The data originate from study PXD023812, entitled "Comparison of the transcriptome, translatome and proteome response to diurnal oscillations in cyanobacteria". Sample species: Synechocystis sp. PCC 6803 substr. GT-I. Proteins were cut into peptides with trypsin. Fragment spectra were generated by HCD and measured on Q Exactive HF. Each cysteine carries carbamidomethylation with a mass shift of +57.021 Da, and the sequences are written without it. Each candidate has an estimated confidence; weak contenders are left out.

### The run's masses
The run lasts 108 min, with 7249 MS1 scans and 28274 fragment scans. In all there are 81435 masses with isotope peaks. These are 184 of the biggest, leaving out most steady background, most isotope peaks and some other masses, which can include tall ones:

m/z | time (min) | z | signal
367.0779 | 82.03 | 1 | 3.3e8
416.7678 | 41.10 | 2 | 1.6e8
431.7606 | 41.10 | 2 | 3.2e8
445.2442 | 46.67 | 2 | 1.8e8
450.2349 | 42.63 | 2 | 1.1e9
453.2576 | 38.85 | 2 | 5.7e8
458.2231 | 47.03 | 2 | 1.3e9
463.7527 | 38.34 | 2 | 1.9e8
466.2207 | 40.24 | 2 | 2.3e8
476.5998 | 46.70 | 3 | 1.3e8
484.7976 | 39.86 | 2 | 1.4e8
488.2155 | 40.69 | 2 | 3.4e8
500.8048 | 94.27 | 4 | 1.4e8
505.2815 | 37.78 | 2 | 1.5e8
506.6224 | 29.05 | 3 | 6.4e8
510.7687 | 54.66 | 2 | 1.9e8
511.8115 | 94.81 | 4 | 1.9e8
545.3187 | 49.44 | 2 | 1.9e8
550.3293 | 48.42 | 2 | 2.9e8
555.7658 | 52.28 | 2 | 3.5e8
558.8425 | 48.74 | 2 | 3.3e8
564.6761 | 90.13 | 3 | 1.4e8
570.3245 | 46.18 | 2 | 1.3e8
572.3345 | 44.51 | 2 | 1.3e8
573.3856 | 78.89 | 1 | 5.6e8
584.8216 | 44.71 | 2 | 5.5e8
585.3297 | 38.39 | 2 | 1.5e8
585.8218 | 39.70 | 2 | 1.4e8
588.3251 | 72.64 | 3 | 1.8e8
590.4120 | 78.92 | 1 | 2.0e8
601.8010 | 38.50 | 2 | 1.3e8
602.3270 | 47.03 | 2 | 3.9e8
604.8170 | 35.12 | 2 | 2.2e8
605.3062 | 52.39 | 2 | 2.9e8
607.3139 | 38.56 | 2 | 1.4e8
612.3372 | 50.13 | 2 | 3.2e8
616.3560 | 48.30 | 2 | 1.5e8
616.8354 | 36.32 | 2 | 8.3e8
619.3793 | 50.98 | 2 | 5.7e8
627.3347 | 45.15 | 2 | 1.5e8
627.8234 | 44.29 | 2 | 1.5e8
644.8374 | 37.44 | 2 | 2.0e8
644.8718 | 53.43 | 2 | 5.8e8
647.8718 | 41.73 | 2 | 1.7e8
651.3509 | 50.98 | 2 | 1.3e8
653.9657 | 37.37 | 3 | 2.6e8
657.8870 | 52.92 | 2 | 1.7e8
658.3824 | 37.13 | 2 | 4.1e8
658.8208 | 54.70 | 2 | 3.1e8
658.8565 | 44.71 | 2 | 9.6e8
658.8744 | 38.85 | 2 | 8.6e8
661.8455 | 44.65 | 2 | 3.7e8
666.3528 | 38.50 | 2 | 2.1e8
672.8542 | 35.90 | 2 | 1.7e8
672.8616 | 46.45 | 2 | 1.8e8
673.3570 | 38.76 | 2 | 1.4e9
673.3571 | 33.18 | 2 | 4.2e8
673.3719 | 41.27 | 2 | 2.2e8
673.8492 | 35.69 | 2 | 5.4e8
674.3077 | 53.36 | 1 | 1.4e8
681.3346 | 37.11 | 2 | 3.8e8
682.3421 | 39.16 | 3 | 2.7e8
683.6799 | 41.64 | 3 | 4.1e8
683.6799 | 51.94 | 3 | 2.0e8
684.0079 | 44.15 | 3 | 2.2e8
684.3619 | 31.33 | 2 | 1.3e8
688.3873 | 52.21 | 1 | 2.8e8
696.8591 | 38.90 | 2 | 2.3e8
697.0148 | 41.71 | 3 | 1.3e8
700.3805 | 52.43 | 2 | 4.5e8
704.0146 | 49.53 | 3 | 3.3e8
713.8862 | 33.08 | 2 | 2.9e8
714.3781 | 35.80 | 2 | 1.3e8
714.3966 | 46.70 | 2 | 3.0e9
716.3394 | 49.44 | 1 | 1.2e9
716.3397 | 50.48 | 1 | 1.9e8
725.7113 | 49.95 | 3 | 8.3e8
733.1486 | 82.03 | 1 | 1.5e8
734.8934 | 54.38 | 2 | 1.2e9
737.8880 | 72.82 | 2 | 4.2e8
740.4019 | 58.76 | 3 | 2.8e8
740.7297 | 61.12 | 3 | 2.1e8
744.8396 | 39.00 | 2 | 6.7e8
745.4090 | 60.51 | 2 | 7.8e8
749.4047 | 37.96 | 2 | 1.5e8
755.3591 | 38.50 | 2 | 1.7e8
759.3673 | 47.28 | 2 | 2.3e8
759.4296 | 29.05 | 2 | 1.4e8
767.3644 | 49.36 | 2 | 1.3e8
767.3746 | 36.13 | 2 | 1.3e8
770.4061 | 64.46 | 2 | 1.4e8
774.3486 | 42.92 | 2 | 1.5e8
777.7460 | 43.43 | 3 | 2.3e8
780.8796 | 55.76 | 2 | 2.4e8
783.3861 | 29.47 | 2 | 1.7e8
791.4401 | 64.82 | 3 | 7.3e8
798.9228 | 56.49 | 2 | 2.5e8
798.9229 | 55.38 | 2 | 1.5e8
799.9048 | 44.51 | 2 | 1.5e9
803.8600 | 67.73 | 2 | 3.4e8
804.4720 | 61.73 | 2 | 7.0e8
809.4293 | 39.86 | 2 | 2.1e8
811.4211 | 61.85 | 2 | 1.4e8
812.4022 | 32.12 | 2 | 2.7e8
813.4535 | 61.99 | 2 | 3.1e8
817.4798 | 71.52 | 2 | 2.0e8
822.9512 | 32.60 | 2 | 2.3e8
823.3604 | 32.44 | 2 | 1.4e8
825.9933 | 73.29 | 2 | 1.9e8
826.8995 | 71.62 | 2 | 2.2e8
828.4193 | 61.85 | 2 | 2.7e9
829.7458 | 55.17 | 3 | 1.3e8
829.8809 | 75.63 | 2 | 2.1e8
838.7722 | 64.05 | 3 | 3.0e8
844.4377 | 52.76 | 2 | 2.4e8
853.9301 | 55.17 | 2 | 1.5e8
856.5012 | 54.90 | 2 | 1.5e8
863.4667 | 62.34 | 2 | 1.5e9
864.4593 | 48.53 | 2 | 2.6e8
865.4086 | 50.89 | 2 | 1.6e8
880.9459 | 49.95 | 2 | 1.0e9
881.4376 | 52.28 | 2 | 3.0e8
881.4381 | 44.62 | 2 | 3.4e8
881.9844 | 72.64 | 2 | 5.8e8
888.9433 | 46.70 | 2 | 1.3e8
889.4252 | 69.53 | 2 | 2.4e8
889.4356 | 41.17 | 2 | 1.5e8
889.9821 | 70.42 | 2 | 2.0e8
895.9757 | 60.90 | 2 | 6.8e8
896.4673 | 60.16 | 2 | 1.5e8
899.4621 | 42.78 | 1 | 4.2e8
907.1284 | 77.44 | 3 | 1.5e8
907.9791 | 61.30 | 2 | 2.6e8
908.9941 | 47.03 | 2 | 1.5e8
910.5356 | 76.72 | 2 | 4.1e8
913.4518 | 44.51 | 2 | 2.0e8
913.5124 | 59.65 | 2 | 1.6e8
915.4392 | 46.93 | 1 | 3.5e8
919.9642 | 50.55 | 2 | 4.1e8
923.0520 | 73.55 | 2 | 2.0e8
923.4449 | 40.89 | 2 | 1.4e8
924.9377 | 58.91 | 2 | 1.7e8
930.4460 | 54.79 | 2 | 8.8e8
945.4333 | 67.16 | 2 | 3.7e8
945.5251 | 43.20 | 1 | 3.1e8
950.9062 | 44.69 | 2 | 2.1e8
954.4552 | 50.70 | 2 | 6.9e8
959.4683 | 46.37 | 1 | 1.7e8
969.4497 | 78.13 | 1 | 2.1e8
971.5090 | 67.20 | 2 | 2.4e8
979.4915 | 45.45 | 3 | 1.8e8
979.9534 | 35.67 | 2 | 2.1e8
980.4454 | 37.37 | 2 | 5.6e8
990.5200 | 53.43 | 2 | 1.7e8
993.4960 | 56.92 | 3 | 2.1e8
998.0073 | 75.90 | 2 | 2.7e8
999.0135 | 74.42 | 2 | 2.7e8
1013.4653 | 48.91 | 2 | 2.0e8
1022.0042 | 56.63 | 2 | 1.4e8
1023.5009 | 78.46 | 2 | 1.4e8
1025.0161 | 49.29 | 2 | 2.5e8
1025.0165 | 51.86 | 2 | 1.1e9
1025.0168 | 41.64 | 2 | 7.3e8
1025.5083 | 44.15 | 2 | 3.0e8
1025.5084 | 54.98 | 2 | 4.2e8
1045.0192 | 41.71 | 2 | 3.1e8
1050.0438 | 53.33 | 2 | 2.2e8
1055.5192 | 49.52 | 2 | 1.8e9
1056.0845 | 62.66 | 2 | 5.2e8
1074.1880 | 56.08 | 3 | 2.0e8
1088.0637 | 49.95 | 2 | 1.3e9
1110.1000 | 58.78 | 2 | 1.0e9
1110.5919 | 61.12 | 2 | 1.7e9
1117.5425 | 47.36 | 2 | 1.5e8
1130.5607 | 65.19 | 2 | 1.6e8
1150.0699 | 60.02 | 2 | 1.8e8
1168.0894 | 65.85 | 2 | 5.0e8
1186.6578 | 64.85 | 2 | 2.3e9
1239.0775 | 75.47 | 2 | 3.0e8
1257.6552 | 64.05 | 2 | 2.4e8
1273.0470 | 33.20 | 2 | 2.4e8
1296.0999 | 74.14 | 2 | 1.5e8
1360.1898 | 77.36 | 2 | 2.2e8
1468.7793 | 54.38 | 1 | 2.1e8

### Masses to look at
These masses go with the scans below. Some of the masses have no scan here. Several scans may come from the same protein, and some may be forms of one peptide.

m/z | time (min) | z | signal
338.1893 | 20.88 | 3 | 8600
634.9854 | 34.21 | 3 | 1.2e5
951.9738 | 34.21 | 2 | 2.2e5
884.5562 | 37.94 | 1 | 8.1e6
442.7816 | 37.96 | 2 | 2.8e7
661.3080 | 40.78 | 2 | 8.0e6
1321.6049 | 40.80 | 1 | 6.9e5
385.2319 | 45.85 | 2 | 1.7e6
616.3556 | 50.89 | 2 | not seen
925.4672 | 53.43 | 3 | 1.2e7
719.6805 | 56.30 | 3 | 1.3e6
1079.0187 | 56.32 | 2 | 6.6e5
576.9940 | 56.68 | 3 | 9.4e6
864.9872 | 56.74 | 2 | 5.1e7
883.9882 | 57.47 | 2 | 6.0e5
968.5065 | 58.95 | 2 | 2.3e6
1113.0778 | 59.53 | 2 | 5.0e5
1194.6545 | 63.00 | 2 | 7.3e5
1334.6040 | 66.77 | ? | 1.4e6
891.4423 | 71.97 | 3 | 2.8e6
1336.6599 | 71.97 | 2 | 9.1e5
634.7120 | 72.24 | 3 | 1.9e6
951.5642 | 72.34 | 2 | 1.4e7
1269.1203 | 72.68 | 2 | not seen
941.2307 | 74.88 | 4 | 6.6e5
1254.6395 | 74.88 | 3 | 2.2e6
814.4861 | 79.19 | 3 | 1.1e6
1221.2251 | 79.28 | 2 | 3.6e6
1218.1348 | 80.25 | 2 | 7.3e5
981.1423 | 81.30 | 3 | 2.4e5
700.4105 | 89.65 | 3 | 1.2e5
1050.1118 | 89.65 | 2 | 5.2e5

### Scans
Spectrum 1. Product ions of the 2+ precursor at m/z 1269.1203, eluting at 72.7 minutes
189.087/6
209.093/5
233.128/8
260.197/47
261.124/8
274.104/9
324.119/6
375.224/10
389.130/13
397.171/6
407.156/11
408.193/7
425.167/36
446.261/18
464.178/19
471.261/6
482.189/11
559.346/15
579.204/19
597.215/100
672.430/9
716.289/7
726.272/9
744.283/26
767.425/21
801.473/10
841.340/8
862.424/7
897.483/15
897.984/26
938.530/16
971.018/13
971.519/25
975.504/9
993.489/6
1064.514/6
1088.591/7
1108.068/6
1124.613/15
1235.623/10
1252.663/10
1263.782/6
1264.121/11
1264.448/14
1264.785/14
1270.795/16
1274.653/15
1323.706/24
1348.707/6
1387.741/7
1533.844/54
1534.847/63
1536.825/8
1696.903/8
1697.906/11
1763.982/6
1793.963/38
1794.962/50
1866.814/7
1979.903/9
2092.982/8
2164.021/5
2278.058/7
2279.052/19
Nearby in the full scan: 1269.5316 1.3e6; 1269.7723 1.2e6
Putative peptide: [Gln->pyro-Glu]-QPDTGDFPYPIAQWHEIIADIK 0.99
Fragment assignments: 209.093: b2, 233.128: int. PY-CO, 260.197: y2, 261.124: int. PY, 274.104: int. DTG, 324.119: b3, 375.224: y3, 389.130: int. DTGD, 397.171: a4, 407.156: b4-H2O, 408.193: int. FPY, 425.167: b4, 446.261: y4, 464.178: b5-H2O, 471.261: int. PYPI, 482.189: b5, 559.346: y5, 579.204: b6-H2O, 597.215: b6, 672.430: y6, 716.289: a7, 726.272: b7-H2O, 744.283: b7, 767.425: y13^2, 801.473: y7, 841.340: b8, 897.483: y15^2, 897.984: y15^2+i, 938.530: y8, 971.018: y16^2, 971.519: y16^2+i, 1124.613: y9, 1252.663: y10, 1323.706: y11, 1533.844: y13, 1534.847: y13+i, 1696.903: y14, 1697.906: y14+i, 1793.963: y15, 1794.962: y15+i, 2278.058: b20, 2279.052: b20+i

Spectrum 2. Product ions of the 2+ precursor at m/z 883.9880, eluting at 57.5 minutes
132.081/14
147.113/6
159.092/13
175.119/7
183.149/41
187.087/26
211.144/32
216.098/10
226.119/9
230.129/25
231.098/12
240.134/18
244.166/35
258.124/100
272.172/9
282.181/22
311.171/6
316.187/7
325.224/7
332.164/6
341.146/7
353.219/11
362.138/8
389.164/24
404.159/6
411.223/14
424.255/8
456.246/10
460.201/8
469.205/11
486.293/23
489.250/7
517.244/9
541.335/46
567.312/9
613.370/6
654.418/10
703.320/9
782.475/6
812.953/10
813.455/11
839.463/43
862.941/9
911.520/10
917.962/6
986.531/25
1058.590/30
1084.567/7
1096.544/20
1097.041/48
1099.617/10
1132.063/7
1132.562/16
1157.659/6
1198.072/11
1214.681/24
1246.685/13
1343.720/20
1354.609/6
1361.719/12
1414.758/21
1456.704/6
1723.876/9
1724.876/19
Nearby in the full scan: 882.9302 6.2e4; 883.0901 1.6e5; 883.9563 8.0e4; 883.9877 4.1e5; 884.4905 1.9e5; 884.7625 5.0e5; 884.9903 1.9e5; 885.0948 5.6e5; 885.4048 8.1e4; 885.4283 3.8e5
Putative peptide: AAPIAEGVFEQLPSLPK 0.99
Fragment assignments: 147.113: y1, 240.134: b3, 244.166: y2, 282.181: int. API, 325.224: a4, 353.219: b4, 411.223: int. PIAE, 424.255: b5, 541.335: y5, 567.312: int. PIAEGV, 654.418: y6, 782.475: y7, 812.953: y15^2, 813.455: y15^2+i, 839.463: y16-H2O^2, 911.520: y8, 1058.590: y9, 1157.659: y10, 1214.681: y11, 1343.720: y12, 1414.758: y13

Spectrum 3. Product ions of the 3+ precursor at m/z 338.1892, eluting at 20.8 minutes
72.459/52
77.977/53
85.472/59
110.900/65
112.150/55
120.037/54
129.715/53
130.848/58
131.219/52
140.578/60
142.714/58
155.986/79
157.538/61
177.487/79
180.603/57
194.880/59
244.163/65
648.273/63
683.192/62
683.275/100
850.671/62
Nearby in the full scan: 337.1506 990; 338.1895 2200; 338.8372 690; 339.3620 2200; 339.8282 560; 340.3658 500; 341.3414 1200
Putative peptide: no reliable match

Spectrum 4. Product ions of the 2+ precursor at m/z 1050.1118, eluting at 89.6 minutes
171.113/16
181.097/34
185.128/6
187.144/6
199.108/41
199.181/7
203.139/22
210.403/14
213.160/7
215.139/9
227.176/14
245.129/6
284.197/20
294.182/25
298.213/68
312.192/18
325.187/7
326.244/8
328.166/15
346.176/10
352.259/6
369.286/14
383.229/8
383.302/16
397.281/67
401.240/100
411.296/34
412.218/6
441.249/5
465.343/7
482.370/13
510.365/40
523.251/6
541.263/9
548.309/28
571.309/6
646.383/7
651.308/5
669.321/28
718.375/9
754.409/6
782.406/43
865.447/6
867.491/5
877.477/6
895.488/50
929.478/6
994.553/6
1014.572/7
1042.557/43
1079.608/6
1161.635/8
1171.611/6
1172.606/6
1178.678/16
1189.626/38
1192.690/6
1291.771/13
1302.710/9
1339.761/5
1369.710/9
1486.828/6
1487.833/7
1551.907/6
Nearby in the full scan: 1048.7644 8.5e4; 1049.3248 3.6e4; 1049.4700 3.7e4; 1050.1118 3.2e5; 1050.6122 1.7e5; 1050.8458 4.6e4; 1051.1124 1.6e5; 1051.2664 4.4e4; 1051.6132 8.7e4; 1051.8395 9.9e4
Putative peptide: ILALVPGGISEQILFFPTIA 0.90
Fragment assignments: 185.128: y2-H2O, 199.181: a2, 203.139: y2, 227.176: b2, 284.197: int. ALV, 294.182: int. PTI-H2O, 298.213: b3, 312.192: int. PTI, 325.187: int. PGGI, 328.166: int. FPT-H2O, 346.176: int. FPT, 383.229: y4-H2O, 383.302: a4, 397.281: int. LALV, 401.240: y4, 411.296: b4, 412.218: int. PGGIS, 482.370: a5, 510.365: b5, 541.263: int. PGGISE, 548.309: y5, 1178.678: b12, 1291.771: b13, 1551.907: b15

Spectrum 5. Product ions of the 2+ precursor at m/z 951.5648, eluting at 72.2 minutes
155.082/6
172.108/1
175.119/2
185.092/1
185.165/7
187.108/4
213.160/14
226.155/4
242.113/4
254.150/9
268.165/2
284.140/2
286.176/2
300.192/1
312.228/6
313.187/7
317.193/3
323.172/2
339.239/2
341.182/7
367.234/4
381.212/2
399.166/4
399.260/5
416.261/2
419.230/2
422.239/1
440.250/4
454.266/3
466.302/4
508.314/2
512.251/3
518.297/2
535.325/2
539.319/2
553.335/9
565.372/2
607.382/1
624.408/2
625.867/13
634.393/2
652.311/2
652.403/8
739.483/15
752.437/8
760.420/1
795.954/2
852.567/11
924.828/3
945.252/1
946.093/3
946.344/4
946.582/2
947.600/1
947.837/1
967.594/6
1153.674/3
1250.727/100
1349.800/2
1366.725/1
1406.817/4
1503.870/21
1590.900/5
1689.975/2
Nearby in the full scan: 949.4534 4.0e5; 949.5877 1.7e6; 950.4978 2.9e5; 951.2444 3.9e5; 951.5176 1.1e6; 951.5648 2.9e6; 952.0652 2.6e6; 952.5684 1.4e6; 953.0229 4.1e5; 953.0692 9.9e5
Putative peptide: IVVSPGVPWDIPLLVAAR 0.99
Fragment assignments: 155.082: int. PG, 175.119: y1, 185.092: int. SP, 185.165: a2, 187.108: int. VS, 213.160: b2, 242.113: int. SPG, 254.150: int. PGV, 268.165: int. VVS-H2O, 284.140: int. PW, 286.176: int. VVS, 312.228: b3, 317.193: y3, 341.182: int. VSPG, 399.166: int. PWD, 399.260: b4, 416.261: y4, 512.251: int. PWDI, 535.325: b6-H2O, 553.335: b6, 565.372: int. PLLVAA, 624.408: a7, 625.867: y11^2, 634.393: b7-H2O, 652.311: int. PGVPWD, 652.403: b7, 739.483: y7, 752.437: y14^2, 795.954: y15^2, 852.567: y8, 967.594: y9, 1153.674: y10, 1250.727: y11, 1349.800: y12, 1406.817: y13, 1503.870: y14, 1590.900: y15, 1689.975: y16

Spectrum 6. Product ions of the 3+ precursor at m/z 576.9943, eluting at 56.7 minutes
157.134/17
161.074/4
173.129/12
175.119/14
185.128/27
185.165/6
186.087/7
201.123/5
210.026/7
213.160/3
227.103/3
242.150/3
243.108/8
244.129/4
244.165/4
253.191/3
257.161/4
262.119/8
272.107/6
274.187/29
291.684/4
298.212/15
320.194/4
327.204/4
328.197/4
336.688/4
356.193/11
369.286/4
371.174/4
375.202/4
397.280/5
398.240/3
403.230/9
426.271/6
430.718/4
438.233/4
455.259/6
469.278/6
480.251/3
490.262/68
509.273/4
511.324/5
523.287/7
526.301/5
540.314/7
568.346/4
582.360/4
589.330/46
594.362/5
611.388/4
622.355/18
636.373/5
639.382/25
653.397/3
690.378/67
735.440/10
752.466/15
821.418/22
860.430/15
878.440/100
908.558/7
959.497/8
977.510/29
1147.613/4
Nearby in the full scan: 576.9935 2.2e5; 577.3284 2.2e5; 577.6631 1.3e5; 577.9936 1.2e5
Putative peptide: IALVNAGIVGMTVSEVR 0.99
Fragment assignments: 157.134: a2, 173.129: int. TV-CO, 175.119: y1, 185.128: b2, 185.165: int. LV-CO, 186.087: int. NA, 201.123: int. TV, 213.160: int. LV, 242.150: int. AGI, 243.108: int. NAG, 257.161: y2-NH3, 274.187: y2, 298.212: b3, 327.204: int. LVN, 336.688: y6-H2O^2, 356.193: int. NAGI, 369.286: a4, 397.280: b4, 398.240: int. ALVN, 403.230: y3, 430.718: y8-H2O^2, 480.251: y9-H2O^2, 490.262: y4, 511.324: b5, 582.360: b6, 589.330: y5, 611.388: a7, 622.355: b7-NH3, 639.382: b7, 690.378: y6, 735.440: b8-NH3, 752.466: b8, 821.418: y7, 860.430: y8-H2O, 878.440: y8, 908.558: b10, 959.497: y9-H2O, 977.510: y9, 1147.613: y11

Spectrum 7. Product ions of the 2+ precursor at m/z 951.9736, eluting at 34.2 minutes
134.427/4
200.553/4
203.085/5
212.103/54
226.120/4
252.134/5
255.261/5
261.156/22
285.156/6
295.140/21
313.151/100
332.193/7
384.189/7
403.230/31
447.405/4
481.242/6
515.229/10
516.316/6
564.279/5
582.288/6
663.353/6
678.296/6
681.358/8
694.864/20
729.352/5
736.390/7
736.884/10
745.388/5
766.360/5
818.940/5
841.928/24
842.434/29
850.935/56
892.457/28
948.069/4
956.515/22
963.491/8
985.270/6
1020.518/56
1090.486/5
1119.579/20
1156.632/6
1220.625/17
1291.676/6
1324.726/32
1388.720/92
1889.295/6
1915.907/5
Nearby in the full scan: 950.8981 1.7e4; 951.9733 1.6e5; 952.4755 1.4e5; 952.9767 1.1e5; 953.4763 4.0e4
Putative peptide: AMPNTPATVGAGM[Oxidation]TAIAANK 0.99
Fragment assignments: 203.085: b2, 212.103: int. PN, 261.156: y2, 285.156: int. VGAG, 295.140: int. PNT-H2O, 313.151: int. PNT, 332.193: y3, 384.189: int. NTPA, 403.230: y4, 481.242: int. PNTPA, 515.229: b5, 516.316: y5, 582.288: int. PNTPAT, 694.864: y15^2, 745.388: y16^2, 766.360: b8-H2O, 818.940: y18-CH4SO^2, 841.928: y18-H2O^2, 842.434: y18-H2O^2+i, 850.935: y18^2, 892.457: y9, 956.515: y11-CH4SO, 963.491: y10, 1020.518: y11, 1119.579: y12, 1156.632: y13-CH4SO, 1220.625: y13, 1291.676: y14, 1324.726: y15-CH4SO, 1388.720: y15

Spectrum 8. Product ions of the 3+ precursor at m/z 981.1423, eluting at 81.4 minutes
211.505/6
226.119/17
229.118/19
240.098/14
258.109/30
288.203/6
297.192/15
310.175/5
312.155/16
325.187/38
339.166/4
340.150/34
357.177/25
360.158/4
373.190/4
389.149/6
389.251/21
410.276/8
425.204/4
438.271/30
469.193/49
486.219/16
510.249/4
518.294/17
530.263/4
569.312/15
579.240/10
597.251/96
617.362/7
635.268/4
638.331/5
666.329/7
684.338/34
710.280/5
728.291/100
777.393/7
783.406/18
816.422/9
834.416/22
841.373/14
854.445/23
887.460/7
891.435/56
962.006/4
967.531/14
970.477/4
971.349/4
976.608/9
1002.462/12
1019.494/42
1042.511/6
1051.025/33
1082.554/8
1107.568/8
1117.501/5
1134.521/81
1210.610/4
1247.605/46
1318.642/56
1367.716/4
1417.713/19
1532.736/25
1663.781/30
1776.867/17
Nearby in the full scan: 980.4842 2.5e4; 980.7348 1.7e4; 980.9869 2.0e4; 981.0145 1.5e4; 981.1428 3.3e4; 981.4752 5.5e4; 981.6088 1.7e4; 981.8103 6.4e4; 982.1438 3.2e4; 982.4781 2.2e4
Putative peptide: [Gln->pyro-Glu]-QEVEQMLPGAVIMDVAIDQGGCVETLR 0.99
Fragment assignments: 226.119: int. PGA, 229.118: int. EV, 240.098: int. EQ-H2O, 258.109: int. EQ, 288.203: y2, 312.155: a3, 325.187: int. PGAV, 339.166: int. VEQ-H2O, 340.150: b3, 357.177: int. VEQ, 360.158: int. IMD, 373.190: int. QML, 389.149: int. EQM, 389.251: y3, 438.271: int. PGAVI, 469.193: b4, 486.219: int. EVEQ, 510.249: y9^2, 518.294: y4, 569.312: int. PGAVIM, 579.240: b5-H2O, 597.251: b5, 617.362: y5, 710.280: b6-H2O, 728.291: b6, 777.393: y6, 834.416: y7, 841.373: b7, 891.435: y8, 1002.462: y9-NH3, 1019.494: y9, 1042.511: y20-NH3^2, 1051.025: y20^2, 1107.568: y21^2, 1117.501: y10-NH3, 1134.521: y10, 1247.605: y11, 1318.642: y12, 1417.713: y13, 1532.736: y14, 1663.781: y15, 1776.867: y16

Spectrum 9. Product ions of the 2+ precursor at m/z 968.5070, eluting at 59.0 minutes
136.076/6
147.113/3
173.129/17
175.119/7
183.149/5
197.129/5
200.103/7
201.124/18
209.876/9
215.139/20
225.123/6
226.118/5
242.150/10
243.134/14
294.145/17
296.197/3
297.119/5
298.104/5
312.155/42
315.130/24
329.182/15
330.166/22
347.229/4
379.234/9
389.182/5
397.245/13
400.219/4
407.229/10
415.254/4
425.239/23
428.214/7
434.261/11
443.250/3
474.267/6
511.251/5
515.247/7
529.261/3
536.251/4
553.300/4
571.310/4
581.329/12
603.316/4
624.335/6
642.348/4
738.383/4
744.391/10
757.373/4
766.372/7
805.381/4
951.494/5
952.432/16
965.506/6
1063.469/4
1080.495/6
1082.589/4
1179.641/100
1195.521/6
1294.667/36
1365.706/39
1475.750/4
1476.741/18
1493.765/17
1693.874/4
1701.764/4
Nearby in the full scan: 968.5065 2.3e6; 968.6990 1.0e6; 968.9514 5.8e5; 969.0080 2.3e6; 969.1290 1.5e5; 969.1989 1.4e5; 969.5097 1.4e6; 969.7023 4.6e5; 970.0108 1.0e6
Putative peptide: EISIQADPIPQYFSSLK 0.99
Fragment assignments: 136.076: immonium Y, 147.113: y1, 173.129: int. IS-CO, 200.103: int. QA, 201.124: int. IS, 215.139: a2, 225.123: b2-H2O, 226.118: int. PQ, 242.150: int. IQ, 243.134: b2, 312.155: b3-H2O, 315.130: int. QAD, 329.182: int. SIQ, 330.166: b3, 347.229: y3, 389.182: int. PQY, 400.219: int. SIQA, 415.254: a4, 425.239: b4-H2O, 428.214: int. IQAD, 434.261: y4, 443.250: b4, 536.251: int. PQYF, 553.300: b5-H2O, 571.310: b5, 581.329: y5, 624.335: b6-H2O, 642.348: b6, 738.383: y13-H2O^2, 744.391: y6, 757.373: b7, 951.494: y8-H2O, 1082.589: y9, 1179.641: y10, 1294.667: y11, 1365.706: y12, 1475.750: y13-H2O, 1476.741: y13-NH3, 1493.765: y13, 1693.874: y15

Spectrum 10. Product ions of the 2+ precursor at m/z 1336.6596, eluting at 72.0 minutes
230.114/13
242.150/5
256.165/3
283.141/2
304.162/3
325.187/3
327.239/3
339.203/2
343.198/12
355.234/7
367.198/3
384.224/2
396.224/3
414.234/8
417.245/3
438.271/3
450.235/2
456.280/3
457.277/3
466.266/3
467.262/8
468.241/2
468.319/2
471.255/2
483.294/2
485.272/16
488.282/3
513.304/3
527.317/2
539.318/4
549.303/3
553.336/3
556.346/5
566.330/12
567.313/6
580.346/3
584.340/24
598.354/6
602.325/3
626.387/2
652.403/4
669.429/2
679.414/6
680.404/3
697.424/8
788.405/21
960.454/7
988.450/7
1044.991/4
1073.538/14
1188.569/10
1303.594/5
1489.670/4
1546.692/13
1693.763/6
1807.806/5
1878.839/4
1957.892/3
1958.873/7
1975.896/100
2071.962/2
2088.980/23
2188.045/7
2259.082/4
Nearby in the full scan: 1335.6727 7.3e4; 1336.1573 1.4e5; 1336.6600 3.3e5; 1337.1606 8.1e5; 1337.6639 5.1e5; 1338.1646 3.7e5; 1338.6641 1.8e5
Putative peptide: TQLAAVLPANFGWDDLGDWNALER 0.99
Fragment assignments: 230.114: b2, 242.150: int. QL, 256.165: int. LAA, 283.141: int. PAN, 304.162: y2, 325.187: b3-H2O, 343.198: b3, 355.234: int. LAAV, 384.224: int. QLAA, 396.224: b4-H2O, 414.234: b4, 417.245: y3, 457.277: a5, 467.262: b5-H2O, 468.241: b5-NH3, 471.255: y4-NH3, 485.272: b5, 488.282: y4, 556.346: a6, 566.330: b6-H2O, 567.313: b6-NH3, 584.340: b6, 602.325: y5, 669.429: a7, 679.414: b7-H2O, 680.404: b7-NH3, 697.424: b7, 788.405: y6, 960.454: y8, 988.450: y17^2, 1044.991: y18^2, 1073.538: y9, 1188.569: y10, 1303.594: y11, 1489.670: y12, 1546.692: y13, 1693.763: y14, 1807.806: y15, 1878.839: y16, 1957.892: y17-H2O, 1958.873: y17-NH3, 1975.896: y17, 2071.962: y18-NH3, 2088.980: y18, 2188.045: y19, 2259.082: y20

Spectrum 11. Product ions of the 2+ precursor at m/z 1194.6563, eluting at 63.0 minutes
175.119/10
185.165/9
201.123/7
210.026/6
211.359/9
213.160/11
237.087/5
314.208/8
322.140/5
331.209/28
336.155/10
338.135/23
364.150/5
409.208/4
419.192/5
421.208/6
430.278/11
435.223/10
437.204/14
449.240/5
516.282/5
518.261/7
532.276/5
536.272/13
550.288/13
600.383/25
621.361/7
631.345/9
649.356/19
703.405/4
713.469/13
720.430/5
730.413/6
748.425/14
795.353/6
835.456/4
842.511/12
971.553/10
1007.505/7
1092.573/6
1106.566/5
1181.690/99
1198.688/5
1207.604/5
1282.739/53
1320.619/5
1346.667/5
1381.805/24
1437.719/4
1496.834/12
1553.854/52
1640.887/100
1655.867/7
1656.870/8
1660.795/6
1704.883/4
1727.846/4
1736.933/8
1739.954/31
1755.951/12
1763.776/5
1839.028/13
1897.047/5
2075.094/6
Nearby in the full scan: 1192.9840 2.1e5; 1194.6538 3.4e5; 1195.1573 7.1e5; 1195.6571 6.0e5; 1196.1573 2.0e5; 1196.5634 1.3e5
Putative peptide: no confident match

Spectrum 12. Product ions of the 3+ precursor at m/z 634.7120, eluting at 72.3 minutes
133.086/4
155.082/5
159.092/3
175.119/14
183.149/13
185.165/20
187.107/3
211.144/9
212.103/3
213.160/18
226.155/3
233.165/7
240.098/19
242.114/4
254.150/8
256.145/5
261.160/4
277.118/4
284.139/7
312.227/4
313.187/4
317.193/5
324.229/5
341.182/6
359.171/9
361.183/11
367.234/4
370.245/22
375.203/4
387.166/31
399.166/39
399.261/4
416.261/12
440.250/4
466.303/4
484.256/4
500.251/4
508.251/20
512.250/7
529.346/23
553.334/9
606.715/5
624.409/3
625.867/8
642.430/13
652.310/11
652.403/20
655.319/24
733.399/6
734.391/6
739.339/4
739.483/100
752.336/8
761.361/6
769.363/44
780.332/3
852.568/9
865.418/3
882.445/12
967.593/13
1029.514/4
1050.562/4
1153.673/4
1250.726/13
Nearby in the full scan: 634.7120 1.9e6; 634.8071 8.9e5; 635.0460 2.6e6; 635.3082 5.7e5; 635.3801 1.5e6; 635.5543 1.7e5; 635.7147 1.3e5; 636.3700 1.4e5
Same neutral mass as scan 5, in a different charge state and at about the same time. Recurring here: that scan's y3, y4, y7, y8, y9, y10, y11 and y11^2.
Putative peptide: IVVSPGVPWDIPLLVAAR 0.99
Fragment assignments: 155.082: int. PG, 159.092: immonium W, 175.119: y1, 183.149: int. IP-CO, 185.165: a2, 187.107: int. VS, 211.144: int. IP, 213.160: b2, 242.114: int. SPG, 254.150: int. PGV, 256.145: int. PW-CO, 284.139: int. PW, 312.227: b3, 317.193: y3, 324.229: int. IPL, 341.182: int. VSPG, 370.245: y7^2, 399.166: int. PWD, 399.261: b4, 416.261: y4, 512.250: int. PWDI, 529.346: y5, 553.334: b6, 624.409: a7, 625.867: y11^2, 642.430: y6, 652.310: int. PGVPWD, 652.403: b7, 739.483: y7, 852.568: y8, 967.593: y9, 1050.562: b10, 1153.673: y10, 1250.726: y11

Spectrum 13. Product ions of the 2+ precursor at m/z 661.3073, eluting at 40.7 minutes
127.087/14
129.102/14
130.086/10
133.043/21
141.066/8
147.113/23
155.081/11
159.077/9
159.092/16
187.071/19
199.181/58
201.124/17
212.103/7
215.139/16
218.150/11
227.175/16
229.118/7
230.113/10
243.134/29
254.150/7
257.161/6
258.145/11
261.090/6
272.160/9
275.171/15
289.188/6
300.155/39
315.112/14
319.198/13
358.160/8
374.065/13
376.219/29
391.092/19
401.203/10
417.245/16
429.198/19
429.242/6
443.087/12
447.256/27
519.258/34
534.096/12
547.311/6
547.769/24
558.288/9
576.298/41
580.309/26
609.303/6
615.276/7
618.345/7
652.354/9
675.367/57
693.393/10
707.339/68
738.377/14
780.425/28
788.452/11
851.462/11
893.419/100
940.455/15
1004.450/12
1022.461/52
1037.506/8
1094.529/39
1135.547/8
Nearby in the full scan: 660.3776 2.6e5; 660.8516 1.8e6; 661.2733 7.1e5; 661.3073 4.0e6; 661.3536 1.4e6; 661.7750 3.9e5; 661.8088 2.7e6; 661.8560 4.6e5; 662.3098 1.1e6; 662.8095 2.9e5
Putative peptide: ADIEWMEATQK 0.99
Fragment assignments: 129.102: y1-H2O, 130.086: y1-NH3, 147.113: y1, 159.077: a2, 159.092: immonium W, 187.071: b2, 201.124: int. DI-CO, 212.103: int. TQ-H2O, 215.139: int. IE-CO, 229.118: int. DI, 230.113: int. TQ, 243.134: int. IE, 257.161: y2-H2O, 258.145: y2-NH3, 261.090: int. ME, 272.160: a3, 275.171: y2, 300.155: b3, 358.160: int. DIE, 376.219: y3, 401.203: a4, 429.198: b4, 429.242: y4-H2O, 447.256: y4, 558.288: y5-H2O, 576.298: y5, 615.276: b5, 707.339: y6, 893.419: y7, 1004.450: y8-H2O, 1022.461: y8, 1135.547: y9

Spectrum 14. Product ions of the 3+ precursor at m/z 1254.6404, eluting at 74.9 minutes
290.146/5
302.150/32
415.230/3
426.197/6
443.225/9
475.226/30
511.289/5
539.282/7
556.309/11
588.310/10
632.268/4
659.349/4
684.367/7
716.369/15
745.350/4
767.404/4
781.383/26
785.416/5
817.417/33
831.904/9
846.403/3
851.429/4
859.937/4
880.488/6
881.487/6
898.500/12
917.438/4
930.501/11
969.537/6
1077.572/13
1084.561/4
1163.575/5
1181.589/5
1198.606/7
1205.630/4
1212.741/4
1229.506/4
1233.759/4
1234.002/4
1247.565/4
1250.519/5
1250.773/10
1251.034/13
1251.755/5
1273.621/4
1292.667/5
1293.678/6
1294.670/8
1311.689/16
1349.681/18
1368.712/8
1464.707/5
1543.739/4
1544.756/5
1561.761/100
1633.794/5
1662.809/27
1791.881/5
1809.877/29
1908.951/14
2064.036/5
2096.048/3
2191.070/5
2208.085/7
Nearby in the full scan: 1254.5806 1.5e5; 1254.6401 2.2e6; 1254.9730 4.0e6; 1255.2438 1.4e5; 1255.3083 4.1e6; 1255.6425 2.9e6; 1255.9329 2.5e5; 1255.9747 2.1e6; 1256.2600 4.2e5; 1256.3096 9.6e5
Putative peptide: ASGNLIQTLADNLGPTTSVVFTPDGSQFITGAIGQDR 0.99
Fragment assignments: 290.146: y2, 415.230: a5, 426.197: b5-NH3, 443.225: b5, 475.226: y4, 556.309: b6, 588.310: y5, 632.268: int. PDGSQF, 659.349: y6, 684.367: b7, 716.369: y7, 767.404: b8-H2O, 781.383: y15^2, 785.416: b8, 817.417: y8, 831.904: y16^2, 880.488: b9-H2O, 881.487: b9-H2O+i, 898.500: b9, 930.501: y9, 969.537: b10, 1077.572: y10, 1084.561: b11, 1181.589: b12-NH3, 1198.606: b12, 1205.630: y11, 1292.667: y12, 1293.678: b13-H2O, 1294.670: b13-NH3, 1311.689: b13, 1349.681: y13, 1368.712: b14, 1464.707: y14, 1543.739: y15-H2O, 1561.761: y15, 1662.809: y16, 1791.881: y17-H2O, 1809.877: y17, 1908.951: y18

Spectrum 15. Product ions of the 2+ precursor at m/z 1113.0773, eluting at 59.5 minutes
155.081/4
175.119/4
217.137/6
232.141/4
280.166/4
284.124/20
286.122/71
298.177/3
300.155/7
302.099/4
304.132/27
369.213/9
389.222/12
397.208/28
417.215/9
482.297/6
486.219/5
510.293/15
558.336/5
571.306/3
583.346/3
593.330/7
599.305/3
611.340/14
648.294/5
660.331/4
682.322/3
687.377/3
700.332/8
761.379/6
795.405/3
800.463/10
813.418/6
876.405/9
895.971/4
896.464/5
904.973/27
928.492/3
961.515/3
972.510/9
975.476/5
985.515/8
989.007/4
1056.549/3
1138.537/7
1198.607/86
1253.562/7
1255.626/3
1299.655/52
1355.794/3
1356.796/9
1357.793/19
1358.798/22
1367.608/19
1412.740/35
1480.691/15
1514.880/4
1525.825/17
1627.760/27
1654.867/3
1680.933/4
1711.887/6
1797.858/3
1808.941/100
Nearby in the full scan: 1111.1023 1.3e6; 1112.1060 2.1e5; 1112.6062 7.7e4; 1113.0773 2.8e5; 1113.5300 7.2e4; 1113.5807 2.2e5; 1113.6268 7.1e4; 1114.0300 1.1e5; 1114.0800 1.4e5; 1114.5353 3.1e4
Putative peptide: ATMIPGEIITPEGDIELNVGR 0.99
Fragment assignments: 155.081: b2-H2O, 175.119: y1, 232.141: y2, 284.124: int. PGE, 286.122: b3-H2O, 302.099: int. EGD, 304.132: b3, 389.222: a4, 397.208: int. IPGE, 417.215: b4, 510.293: int. PGEII, 558.336: y5, 611.340: int. PGEIIT, 682.322: b7-H2O, 687.377: y6, 700.332: b7, 795.405: b8-H2O, 800.463: y7, 813.418: b8, 895.971: y17-H2O^2, 896.464: y17-NH3^2, 904.973: y17^2, 961.515: y18^2, 972.510: y9, 1198.607: y11, 1299.655: y12, 1412.740: y13, 1525.825: y14, 1654.867: y15, 1711.887: y16, 1808.941: y17
Probably co-isolated: LADEGIFLNDYVDLSQEER, 2+, precursor 1113.53. Ions: 300.155: b3, 486.219: b5, 599.305: b6, 648.294: y5, 761.379: y6, 876.405: y7, 975.476: y8, 1138.537: y9, 1253.562: y10, 1367.608: y11, 1480.691: y12, 1627.760: y13, 1797.858: y15

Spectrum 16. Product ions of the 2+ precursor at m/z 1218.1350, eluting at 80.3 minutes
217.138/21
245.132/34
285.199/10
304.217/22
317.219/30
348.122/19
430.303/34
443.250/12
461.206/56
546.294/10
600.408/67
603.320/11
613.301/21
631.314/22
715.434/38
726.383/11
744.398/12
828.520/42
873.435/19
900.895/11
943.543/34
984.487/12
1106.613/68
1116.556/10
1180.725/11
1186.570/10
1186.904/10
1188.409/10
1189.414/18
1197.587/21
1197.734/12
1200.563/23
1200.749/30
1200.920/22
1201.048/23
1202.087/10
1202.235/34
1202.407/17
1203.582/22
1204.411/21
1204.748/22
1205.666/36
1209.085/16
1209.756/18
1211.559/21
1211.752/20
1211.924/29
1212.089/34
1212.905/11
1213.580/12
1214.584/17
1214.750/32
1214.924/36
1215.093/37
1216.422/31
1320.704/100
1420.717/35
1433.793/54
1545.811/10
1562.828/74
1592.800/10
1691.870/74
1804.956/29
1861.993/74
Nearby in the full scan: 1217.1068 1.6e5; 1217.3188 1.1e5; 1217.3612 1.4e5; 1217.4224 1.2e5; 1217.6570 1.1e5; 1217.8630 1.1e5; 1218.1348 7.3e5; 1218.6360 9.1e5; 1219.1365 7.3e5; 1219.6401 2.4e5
Putative peptide: LMTDLGLEEIDVYDIDGLLGLK 0.99
Fragment assignments: 217.138: a2, 245.132: b2, 317.219: y3, 348.122: int. MTD, 430.303: y4, 461.206: b4, 600.408: y6, 603.320: a6, 613.301: b6-H2O, 631.314: b6, 715.434: y7, 726.383: b7-H2O, 744.398: b7, 828.520: y8, 873.435: b8, 943.543: y9, 1106.613: y10, 1205.666: y11, 1320.704: y12, 1433.793: y13, 1545.811: y14-NH3, 1562.828: y14, 1691.870: y15, 1804.956: y16, 1861.993: y17

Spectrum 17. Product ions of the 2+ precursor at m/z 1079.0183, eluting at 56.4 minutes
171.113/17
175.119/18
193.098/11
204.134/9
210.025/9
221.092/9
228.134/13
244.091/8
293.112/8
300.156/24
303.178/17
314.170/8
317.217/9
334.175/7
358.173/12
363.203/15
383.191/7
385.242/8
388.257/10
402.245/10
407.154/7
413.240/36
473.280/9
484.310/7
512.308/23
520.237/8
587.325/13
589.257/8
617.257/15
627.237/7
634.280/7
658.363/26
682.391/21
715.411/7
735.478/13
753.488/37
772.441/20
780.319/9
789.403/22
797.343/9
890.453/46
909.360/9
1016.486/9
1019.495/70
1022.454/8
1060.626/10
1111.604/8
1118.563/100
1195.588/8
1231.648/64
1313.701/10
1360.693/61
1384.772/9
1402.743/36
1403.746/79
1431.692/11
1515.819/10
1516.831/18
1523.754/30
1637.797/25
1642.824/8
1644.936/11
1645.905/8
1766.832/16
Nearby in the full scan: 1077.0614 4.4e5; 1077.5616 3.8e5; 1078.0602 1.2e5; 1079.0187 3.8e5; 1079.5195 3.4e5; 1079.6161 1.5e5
Putative peptide: AVGYENYEIVETMANAVQR 0.99
Fragment assignments: 171.113: b2, 175.119: y1, 193.098: int. GY-CO, 221.092: int. GY, 228.134: b3, 244.091: int. EN, 293.112: int. YE, 303.178: y2, 402.245: y3, 407.154: int. YEN, 473.280: y4, 520.237: b5, 587.325: y5, 617.257: b6-NH3, 634.280: b6, 658.363: y6, 780.319: b7-NH3, 789.403: y7, 797.343: b7, 890.453: y8, 909.360: b8-NH3, 1019.495: y9, 1022.454: b9-NH3, 1118.563: y10, 1231.648: y11, 1360.693: y12, 1523.754: y13, 1637.797: y14, 1766.832: y15

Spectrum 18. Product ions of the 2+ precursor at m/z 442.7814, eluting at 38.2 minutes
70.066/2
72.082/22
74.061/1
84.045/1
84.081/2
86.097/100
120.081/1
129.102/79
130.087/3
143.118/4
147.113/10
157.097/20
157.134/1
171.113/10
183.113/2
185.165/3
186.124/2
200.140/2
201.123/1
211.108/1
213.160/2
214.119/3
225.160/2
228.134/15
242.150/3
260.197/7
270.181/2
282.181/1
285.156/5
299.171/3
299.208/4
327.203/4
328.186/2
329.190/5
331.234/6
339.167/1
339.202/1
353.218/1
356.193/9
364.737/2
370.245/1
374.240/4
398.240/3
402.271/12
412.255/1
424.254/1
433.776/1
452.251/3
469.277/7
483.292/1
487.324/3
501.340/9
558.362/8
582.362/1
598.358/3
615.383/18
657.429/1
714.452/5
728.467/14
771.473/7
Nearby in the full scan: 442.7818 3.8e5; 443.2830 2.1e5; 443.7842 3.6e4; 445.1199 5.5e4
Putative peptide: LGGVALNLK 0.99
Fragment assignments: 72.082: immonium V, 84.081: immonium K-NH3, 86.097: immonium L/I, 129.102: y1-H2O, 130.087: y1-NH3, 143.118: a2, 147.113: y1, 171.113: b2, 200.140: a3, 214.119: int. GGV, 228.134: b3, 260.197: y2, 285.156: int. GGVA, 299.171: int. ALN, 299.208: a4, 327.203: b4, 370.245: a5, 374.240: y3, 398.240: b5, 412.255: int. ALNL, 433.776: p-H2O^2, 487.324: y4, 558.362: y5, 657.429: y6, 714.452: y7, 771.473: y8
Probably co-isolated: GVLNVAAIK, 2+, precursor 442.78. Ions: 157.097: b2, 270.181: b3, 331.234: y3, 402.271: y4, 483.292: b5, 501.340: y5, 615.383: y6, 728.467: y7

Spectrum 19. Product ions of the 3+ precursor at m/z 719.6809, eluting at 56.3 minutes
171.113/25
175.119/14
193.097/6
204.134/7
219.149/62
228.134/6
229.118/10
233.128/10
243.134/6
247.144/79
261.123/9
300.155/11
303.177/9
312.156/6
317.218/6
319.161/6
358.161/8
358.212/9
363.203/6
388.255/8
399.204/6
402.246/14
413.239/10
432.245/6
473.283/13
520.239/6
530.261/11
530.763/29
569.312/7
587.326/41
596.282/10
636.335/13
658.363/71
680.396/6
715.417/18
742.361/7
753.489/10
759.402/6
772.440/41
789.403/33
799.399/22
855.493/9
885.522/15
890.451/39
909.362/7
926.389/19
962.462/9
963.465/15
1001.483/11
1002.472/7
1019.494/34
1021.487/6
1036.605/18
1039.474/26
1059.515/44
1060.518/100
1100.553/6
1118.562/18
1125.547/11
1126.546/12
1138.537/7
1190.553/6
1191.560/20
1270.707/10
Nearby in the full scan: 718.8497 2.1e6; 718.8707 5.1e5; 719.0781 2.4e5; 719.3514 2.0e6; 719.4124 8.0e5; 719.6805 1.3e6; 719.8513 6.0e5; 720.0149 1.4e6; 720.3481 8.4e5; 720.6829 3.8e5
Same neutral mass as scan 17, in a different charge state and at about the same time. Shared peaks include that scan's y3, y4, y5, y6, y7, y8, y9 and y10.
Putative peptide: AVGYENYEIVETMANAVQR 0.99
Fragment assignments: 171.113: b2, 175.119: y1, 228.134: b3, 303.177: y2, 402.246: y3, 473.283: y4, 520.239: b5, 587.326: y5, 658.363: y6, 789.403: y7, 890.451: y8, 909.362: b8-NH3, 926.389: b8, 1001.483: y9-H2O, 1002.472: y9-NH3, 1019.494: y9, 1039.474: b9, 1100.553: y10-H2O, 1118.562: y10, 1138.537: b10

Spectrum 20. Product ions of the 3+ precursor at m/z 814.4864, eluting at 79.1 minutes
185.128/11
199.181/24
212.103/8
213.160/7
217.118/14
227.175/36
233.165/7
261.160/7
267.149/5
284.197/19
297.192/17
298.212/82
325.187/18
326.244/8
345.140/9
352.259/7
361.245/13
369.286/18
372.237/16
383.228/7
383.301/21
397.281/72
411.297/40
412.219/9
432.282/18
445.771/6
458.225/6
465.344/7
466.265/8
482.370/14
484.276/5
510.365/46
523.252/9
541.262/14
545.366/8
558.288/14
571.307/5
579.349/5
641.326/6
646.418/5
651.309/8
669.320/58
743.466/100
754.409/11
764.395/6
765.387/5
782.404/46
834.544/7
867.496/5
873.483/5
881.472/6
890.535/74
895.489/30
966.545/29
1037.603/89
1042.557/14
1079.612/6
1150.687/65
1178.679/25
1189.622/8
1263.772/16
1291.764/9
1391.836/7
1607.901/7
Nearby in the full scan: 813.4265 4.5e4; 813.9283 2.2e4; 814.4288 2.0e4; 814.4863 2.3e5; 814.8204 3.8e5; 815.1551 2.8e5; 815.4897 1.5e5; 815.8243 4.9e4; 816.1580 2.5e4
Relative to scan 4, this peptide measures about 342.23 Da heavier. Recurring here: scan 4's b2, b3, b4, b5, b12 and b13. Shifted by that mass: scan 4's y2 to 545.366 (y5 here), y4 to 743.466 (y7 here), y5 to 890.535 (y8 here).
Putative peptide: ILALVPGGISEQILFFPTIATLK 0.99
Fragment assignments: 185.128: int. LA, 199.181: a2, 212.103: int. PGG, 213.160: int. LV, 227.175: b2, 233.165: int. LF-CO, 261.160: int. LF, 284.197: int. ALV, 298.212: b3, 325.187: int. PGGI, 345.140: int. SEQ, 361.245: y3, 372.237: y7^2, 383.228: int. PTIA, 383.301: a4, 397.281: int. LALV, 411.297: b4, 412.219: int. PGGIS, 432.282: y4, 445.771: y8^2, 458.225: int. ISEQ, 482.370: a5, 484.276: int. EQIL, 510.365: b5, 541.262: int. PGGISE, 545.366: y5, 646.418: y6, 743.466: y7, 834.544: b9, 890.535: y8, 966.545: y18^2, 1037.603: y9, 1150.687: y10, 1178.679: b12, 1263.772: y11, 1291.764: b13, 1391.836: y12, 1607.901: y14

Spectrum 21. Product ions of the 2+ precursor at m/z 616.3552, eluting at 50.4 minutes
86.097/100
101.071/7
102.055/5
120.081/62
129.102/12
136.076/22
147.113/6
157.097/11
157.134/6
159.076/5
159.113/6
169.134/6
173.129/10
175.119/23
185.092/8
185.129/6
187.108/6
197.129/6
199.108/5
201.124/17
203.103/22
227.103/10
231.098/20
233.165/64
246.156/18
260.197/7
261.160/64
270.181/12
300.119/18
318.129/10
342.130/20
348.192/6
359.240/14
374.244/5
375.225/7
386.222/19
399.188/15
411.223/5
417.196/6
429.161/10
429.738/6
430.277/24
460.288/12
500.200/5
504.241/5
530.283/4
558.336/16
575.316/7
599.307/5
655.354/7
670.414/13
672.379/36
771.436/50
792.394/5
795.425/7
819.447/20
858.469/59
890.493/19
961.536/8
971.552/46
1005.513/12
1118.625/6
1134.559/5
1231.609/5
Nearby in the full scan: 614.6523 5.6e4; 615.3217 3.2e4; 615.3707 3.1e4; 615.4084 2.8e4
Putative peptide: IFISPVDSVVR 0.99
Fragment assignments: 86.097: immonium L/I, 120.081: immonium F, 157.097: int. SP-CO, 159.113: int. SV-CO, 169.134: int. PV-CO, 173.129: int. IS-CO, 175.119: y1, 185.092: int. SP, 187.108: int. SV, 197.129: int. PV, 201.124: int. IS, 233.165: a2, 261.160: b2, 348.192: int. FIS, 374.244: b3, 386.222: y7^2, 399.188: int. SPVD, 429.738: y8^2, 460.288: y4, 575.316: y5, 771.436: y7, 858.469: y8, 971.552: y9, 1118.625: y10
Probably co-isolated: TESVISPEDAFNQAIAR, 3+, precursor 616.64. Ions: 231.098: b2, 246.156: y2, 318.129: b3, 359.240: y3, 417.196: b4, 430.277: y4, 530.283: b5, 558.336: y5, 672.379: y6, 819.447: y7, 1005.513: y9, 1134.559: y10, 1231.609: y11

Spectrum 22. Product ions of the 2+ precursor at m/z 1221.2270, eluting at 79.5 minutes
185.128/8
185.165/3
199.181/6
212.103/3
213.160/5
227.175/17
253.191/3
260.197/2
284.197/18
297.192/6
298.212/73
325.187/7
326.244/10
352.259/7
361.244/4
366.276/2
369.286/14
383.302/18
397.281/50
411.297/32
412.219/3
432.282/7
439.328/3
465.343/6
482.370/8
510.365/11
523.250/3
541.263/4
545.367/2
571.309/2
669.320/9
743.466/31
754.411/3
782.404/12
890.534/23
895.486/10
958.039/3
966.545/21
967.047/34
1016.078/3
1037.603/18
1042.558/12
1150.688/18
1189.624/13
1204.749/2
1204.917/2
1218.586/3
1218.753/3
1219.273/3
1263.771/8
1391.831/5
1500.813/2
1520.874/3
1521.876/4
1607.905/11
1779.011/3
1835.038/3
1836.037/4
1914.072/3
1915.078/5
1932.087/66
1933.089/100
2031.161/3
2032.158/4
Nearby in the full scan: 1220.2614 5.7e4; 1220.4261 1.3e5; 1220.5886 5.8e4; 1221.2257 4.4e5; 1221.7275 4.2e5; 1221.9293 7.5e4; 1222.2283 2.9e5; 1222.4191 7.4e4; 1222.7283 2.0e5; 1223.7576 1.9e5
The same neutral mass as scan 20, in a different charge state and at about the same time. Recurring here: scan 20's y7, y8, y9, y10, y11, y12, y14 and y18^2.
Putative peptide: ILALVPGGISEQILFFPTIATLK 0.99
Fragment assignments: 185.128: int. LA, 185.165: int. LV-CO, 199.181: a2, 212.103: int. PGG, 213.160: int. LV, 227.175: b2, 260.197: y2, 284.197: int. ALV, 298.212: b3, 325.187: int. PGGI, 361.244: y3, 383.302: a4, 397.281: int. LALV, 411.297: b4, 412.219: int. PGGIS, 432.282: y4, 482.370: a5, 510.365: b5, 541.263: int. PGGISE, 545.367: y5, 743.466: y7, 890.534: y8, 958.039: y18-NH3^2, 966.545: y18^2, 967.047: y18^2+i, 1016.078: y19^2, 1037.603: y9, 1150.688: y10, 1263.771: y11, 1391.831: y12, 1520.874: y13, 1521.876: y13+i, 1607.905: y14, 1779.011: b17-NH3, 1835.038: y17, 1836.037: y17+i, 1914.072: y18-H2O, 1915.078: y18-H2O+i, 1932.087: y18, 1933.089: y18+i, 2031.161: y19, 2032.158: y19+i

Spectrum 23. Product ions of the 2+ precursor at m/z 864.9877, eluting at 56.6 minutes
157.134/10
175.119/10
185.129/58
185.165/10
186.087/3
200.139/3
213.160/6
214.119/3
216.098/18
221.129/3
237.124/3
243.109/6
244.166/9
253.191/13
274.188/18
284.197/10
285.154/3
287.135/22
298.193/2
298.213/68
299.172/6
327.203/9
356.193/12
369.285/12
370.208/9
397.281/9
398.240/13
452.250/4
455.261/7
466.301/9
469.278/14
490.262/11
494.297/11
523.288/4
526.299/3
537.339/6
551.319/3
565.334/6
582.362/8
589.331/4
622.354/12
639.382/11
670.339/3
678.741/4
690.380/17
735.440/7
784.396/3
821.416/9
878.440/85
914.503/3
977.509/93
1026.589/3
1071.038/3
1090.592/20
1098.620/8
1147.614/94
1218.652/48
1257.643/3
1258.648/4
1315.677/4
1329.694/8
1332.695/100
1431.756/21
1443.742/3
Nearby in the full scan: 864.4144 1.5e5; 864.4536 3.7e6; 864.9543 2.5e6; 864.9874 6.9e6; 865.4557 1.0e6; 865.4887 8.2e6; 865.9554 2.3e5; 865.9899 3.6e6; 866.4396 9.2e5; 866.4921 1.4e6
Same neutral mass as scan 6, at another charge and at about the same time. The peaks in common include that scan's y2, y4, y5, y6, y7, y8, y9 and y11.
Putative peptide: IALVNAGIVGMTVSEVR 0.99
Fragment assignments: 157.134: a2, 175.119: y1, 185.129: b2, 185.165: int. LV-CO, 186.087: int. NA, 213.160: int. LV, 214.119: int. VN, 243.109: int. NAG, 274.188: y2, 284.197: int. ALV, 285.154: int. VNA, 298.213: b3, 327.203: int. LVN, 356.193: int. NAGI, 369.285: a4, 397.281: b4, 398.240: int. ALVN, 490.262: y4, 494.297: b5-NH3, 565.334: b6-NH3, 582.362: b6, 589.331: y5, 622.354: b7-NH3, 639.382: b7, 690.380: y6, 735.440: b8-NH3, 821.416: y7, 878.440: y8, 977.509: y9, 1090.592: y10, 1147.614: y11, 1218.652: y12, 1315.677: y13-NH3, 1332.695: y13, 1431.756: y14

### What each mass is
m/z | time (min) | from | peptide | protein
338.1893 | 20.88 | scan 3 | unknown | -
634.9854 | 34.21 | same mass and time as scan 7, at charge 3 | AMPNTPATVGAGM[Oxidation]TAIAANK | proC
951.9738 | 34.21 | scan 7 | AMPNTPATVGAGM[Oxidation]TAIAANK | proC
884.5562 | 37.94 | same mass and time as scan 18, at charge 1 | LGGVALNLK | Slr1166 protein (P74242)
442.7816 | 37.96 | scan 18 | LGGVALNLK | Slr1166 protein (P74242)
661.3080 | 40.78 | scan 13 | ADIEWMEATQK | Slr0606 protein (P74753)
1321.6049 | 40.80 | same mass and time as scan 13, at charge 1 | ADIEWMEATQK | Slr0606 protein (P74753)
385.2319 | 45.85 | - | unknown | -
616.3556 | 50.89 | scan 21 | IFISPVDSVVR | glnB
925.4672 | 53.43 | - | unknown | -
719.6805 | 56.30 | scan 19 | AVGYENYEIVETMANAVQR | murD
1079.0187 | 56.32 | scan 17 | AVGYENYEIVETMANAVQR | murD
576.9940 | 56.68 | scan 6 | IALVNAGIVGMTVSEVR | glnB
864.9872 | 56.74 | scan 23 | IALVNAGIVGMTVSEVR | glnB
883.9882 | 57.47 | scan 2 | AAPIAEGVFEQLPSLPK | rfbM
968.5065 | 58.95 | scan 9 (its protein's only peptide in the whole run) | EISIQADPIPQYFSSLK | Slr0806 protein (P74033) (rests on one peptide)
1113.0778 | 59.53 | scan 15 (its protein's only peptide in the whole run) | ATMIPGEIITPEGDIELNVGR | ureB (rests on one peptide)
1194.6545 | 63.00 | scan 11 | unknown | -
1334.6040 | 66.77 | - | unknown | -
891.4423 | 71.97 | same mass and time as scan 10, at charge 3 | TQLAAVLPANFGWDDLGDWNALER | rfbM
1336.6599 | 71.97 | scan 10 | TQLAAVLPANFGWDDLGDWNALER | rfbM
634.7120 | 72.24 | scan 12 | IVVSPGVPWDIPLLVAAR | murD
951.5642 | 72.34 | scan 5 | IVVSPGVPWDIPLLVAAR | murD
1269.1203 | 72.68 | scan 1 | [Gln->pyro-Glu]-QPDTGDFPYPIAQWHEIIADIK | Slr0606 protein (P74753)
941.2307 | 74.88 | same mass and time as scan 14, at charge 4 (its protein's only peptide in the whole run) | ASGNLIQTLADNLGPTTSVVFTPDGSQFITGAIGQDR | sll1491 (rests on one peptide)
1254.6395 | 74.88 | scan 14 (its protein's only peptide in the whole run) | ASGNLIQTLADNLGPTTSVVFTPDGSQFITGAIGQDR | sll1491 (rests on one peptide)
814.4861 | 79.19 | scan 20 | ILALVPGGISEQILFFPTIATLK | Slr0606 protein (P74753)
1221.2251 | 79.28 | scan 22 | ILALVPGGISEQILFFPTIATLK | Slr0606 protein (P74753)
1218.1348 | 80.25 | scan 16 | LMTDLGLEEIDVYDIDGLLGLK | ppk
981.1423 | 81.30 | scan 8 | [Gln->pyro-Glu]-QEVEQMLPGAVIMDVAIDQGGCVETLR | Alanine dehydrogenase (P72775)
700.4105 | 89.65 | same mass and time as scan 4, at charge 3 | ILALVPGGISEQILFFPTIA | Slr0606 protein (P74753)
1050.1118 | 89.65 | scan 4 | ILALVPGGISEQILFFPTIA | Slr0606 protein (P74753)

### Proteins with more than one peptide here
- Scans 1, 4, 13, 20 and 22: 4 peptides of Slr0606 protein (slr0606, P74753). These scans cover residues 3-25, 154-164 and 183-204 of its 317 residues.
- Scans 2 and 10: 2 peptides of mannose-1-phosphate guanylyltransferase (rfbM, P74172). These scans cover residues 77-93 and 266-289 of its 367 residues.
- Scans 5, 12, 17 and 19: 2 peptides of UDP-N-acetylmuramoylalanine--D-glutamate ligase (murD, P73668). These scans cover residues 69-86 and 391-409 of its 452 residues.
- Scans 6, 21 and 23: 2 peptides of Nitrogen regulatory protein P-II (glnB, Q55247). These scans cover residues 18-34 and 91-101 of its 112 residues.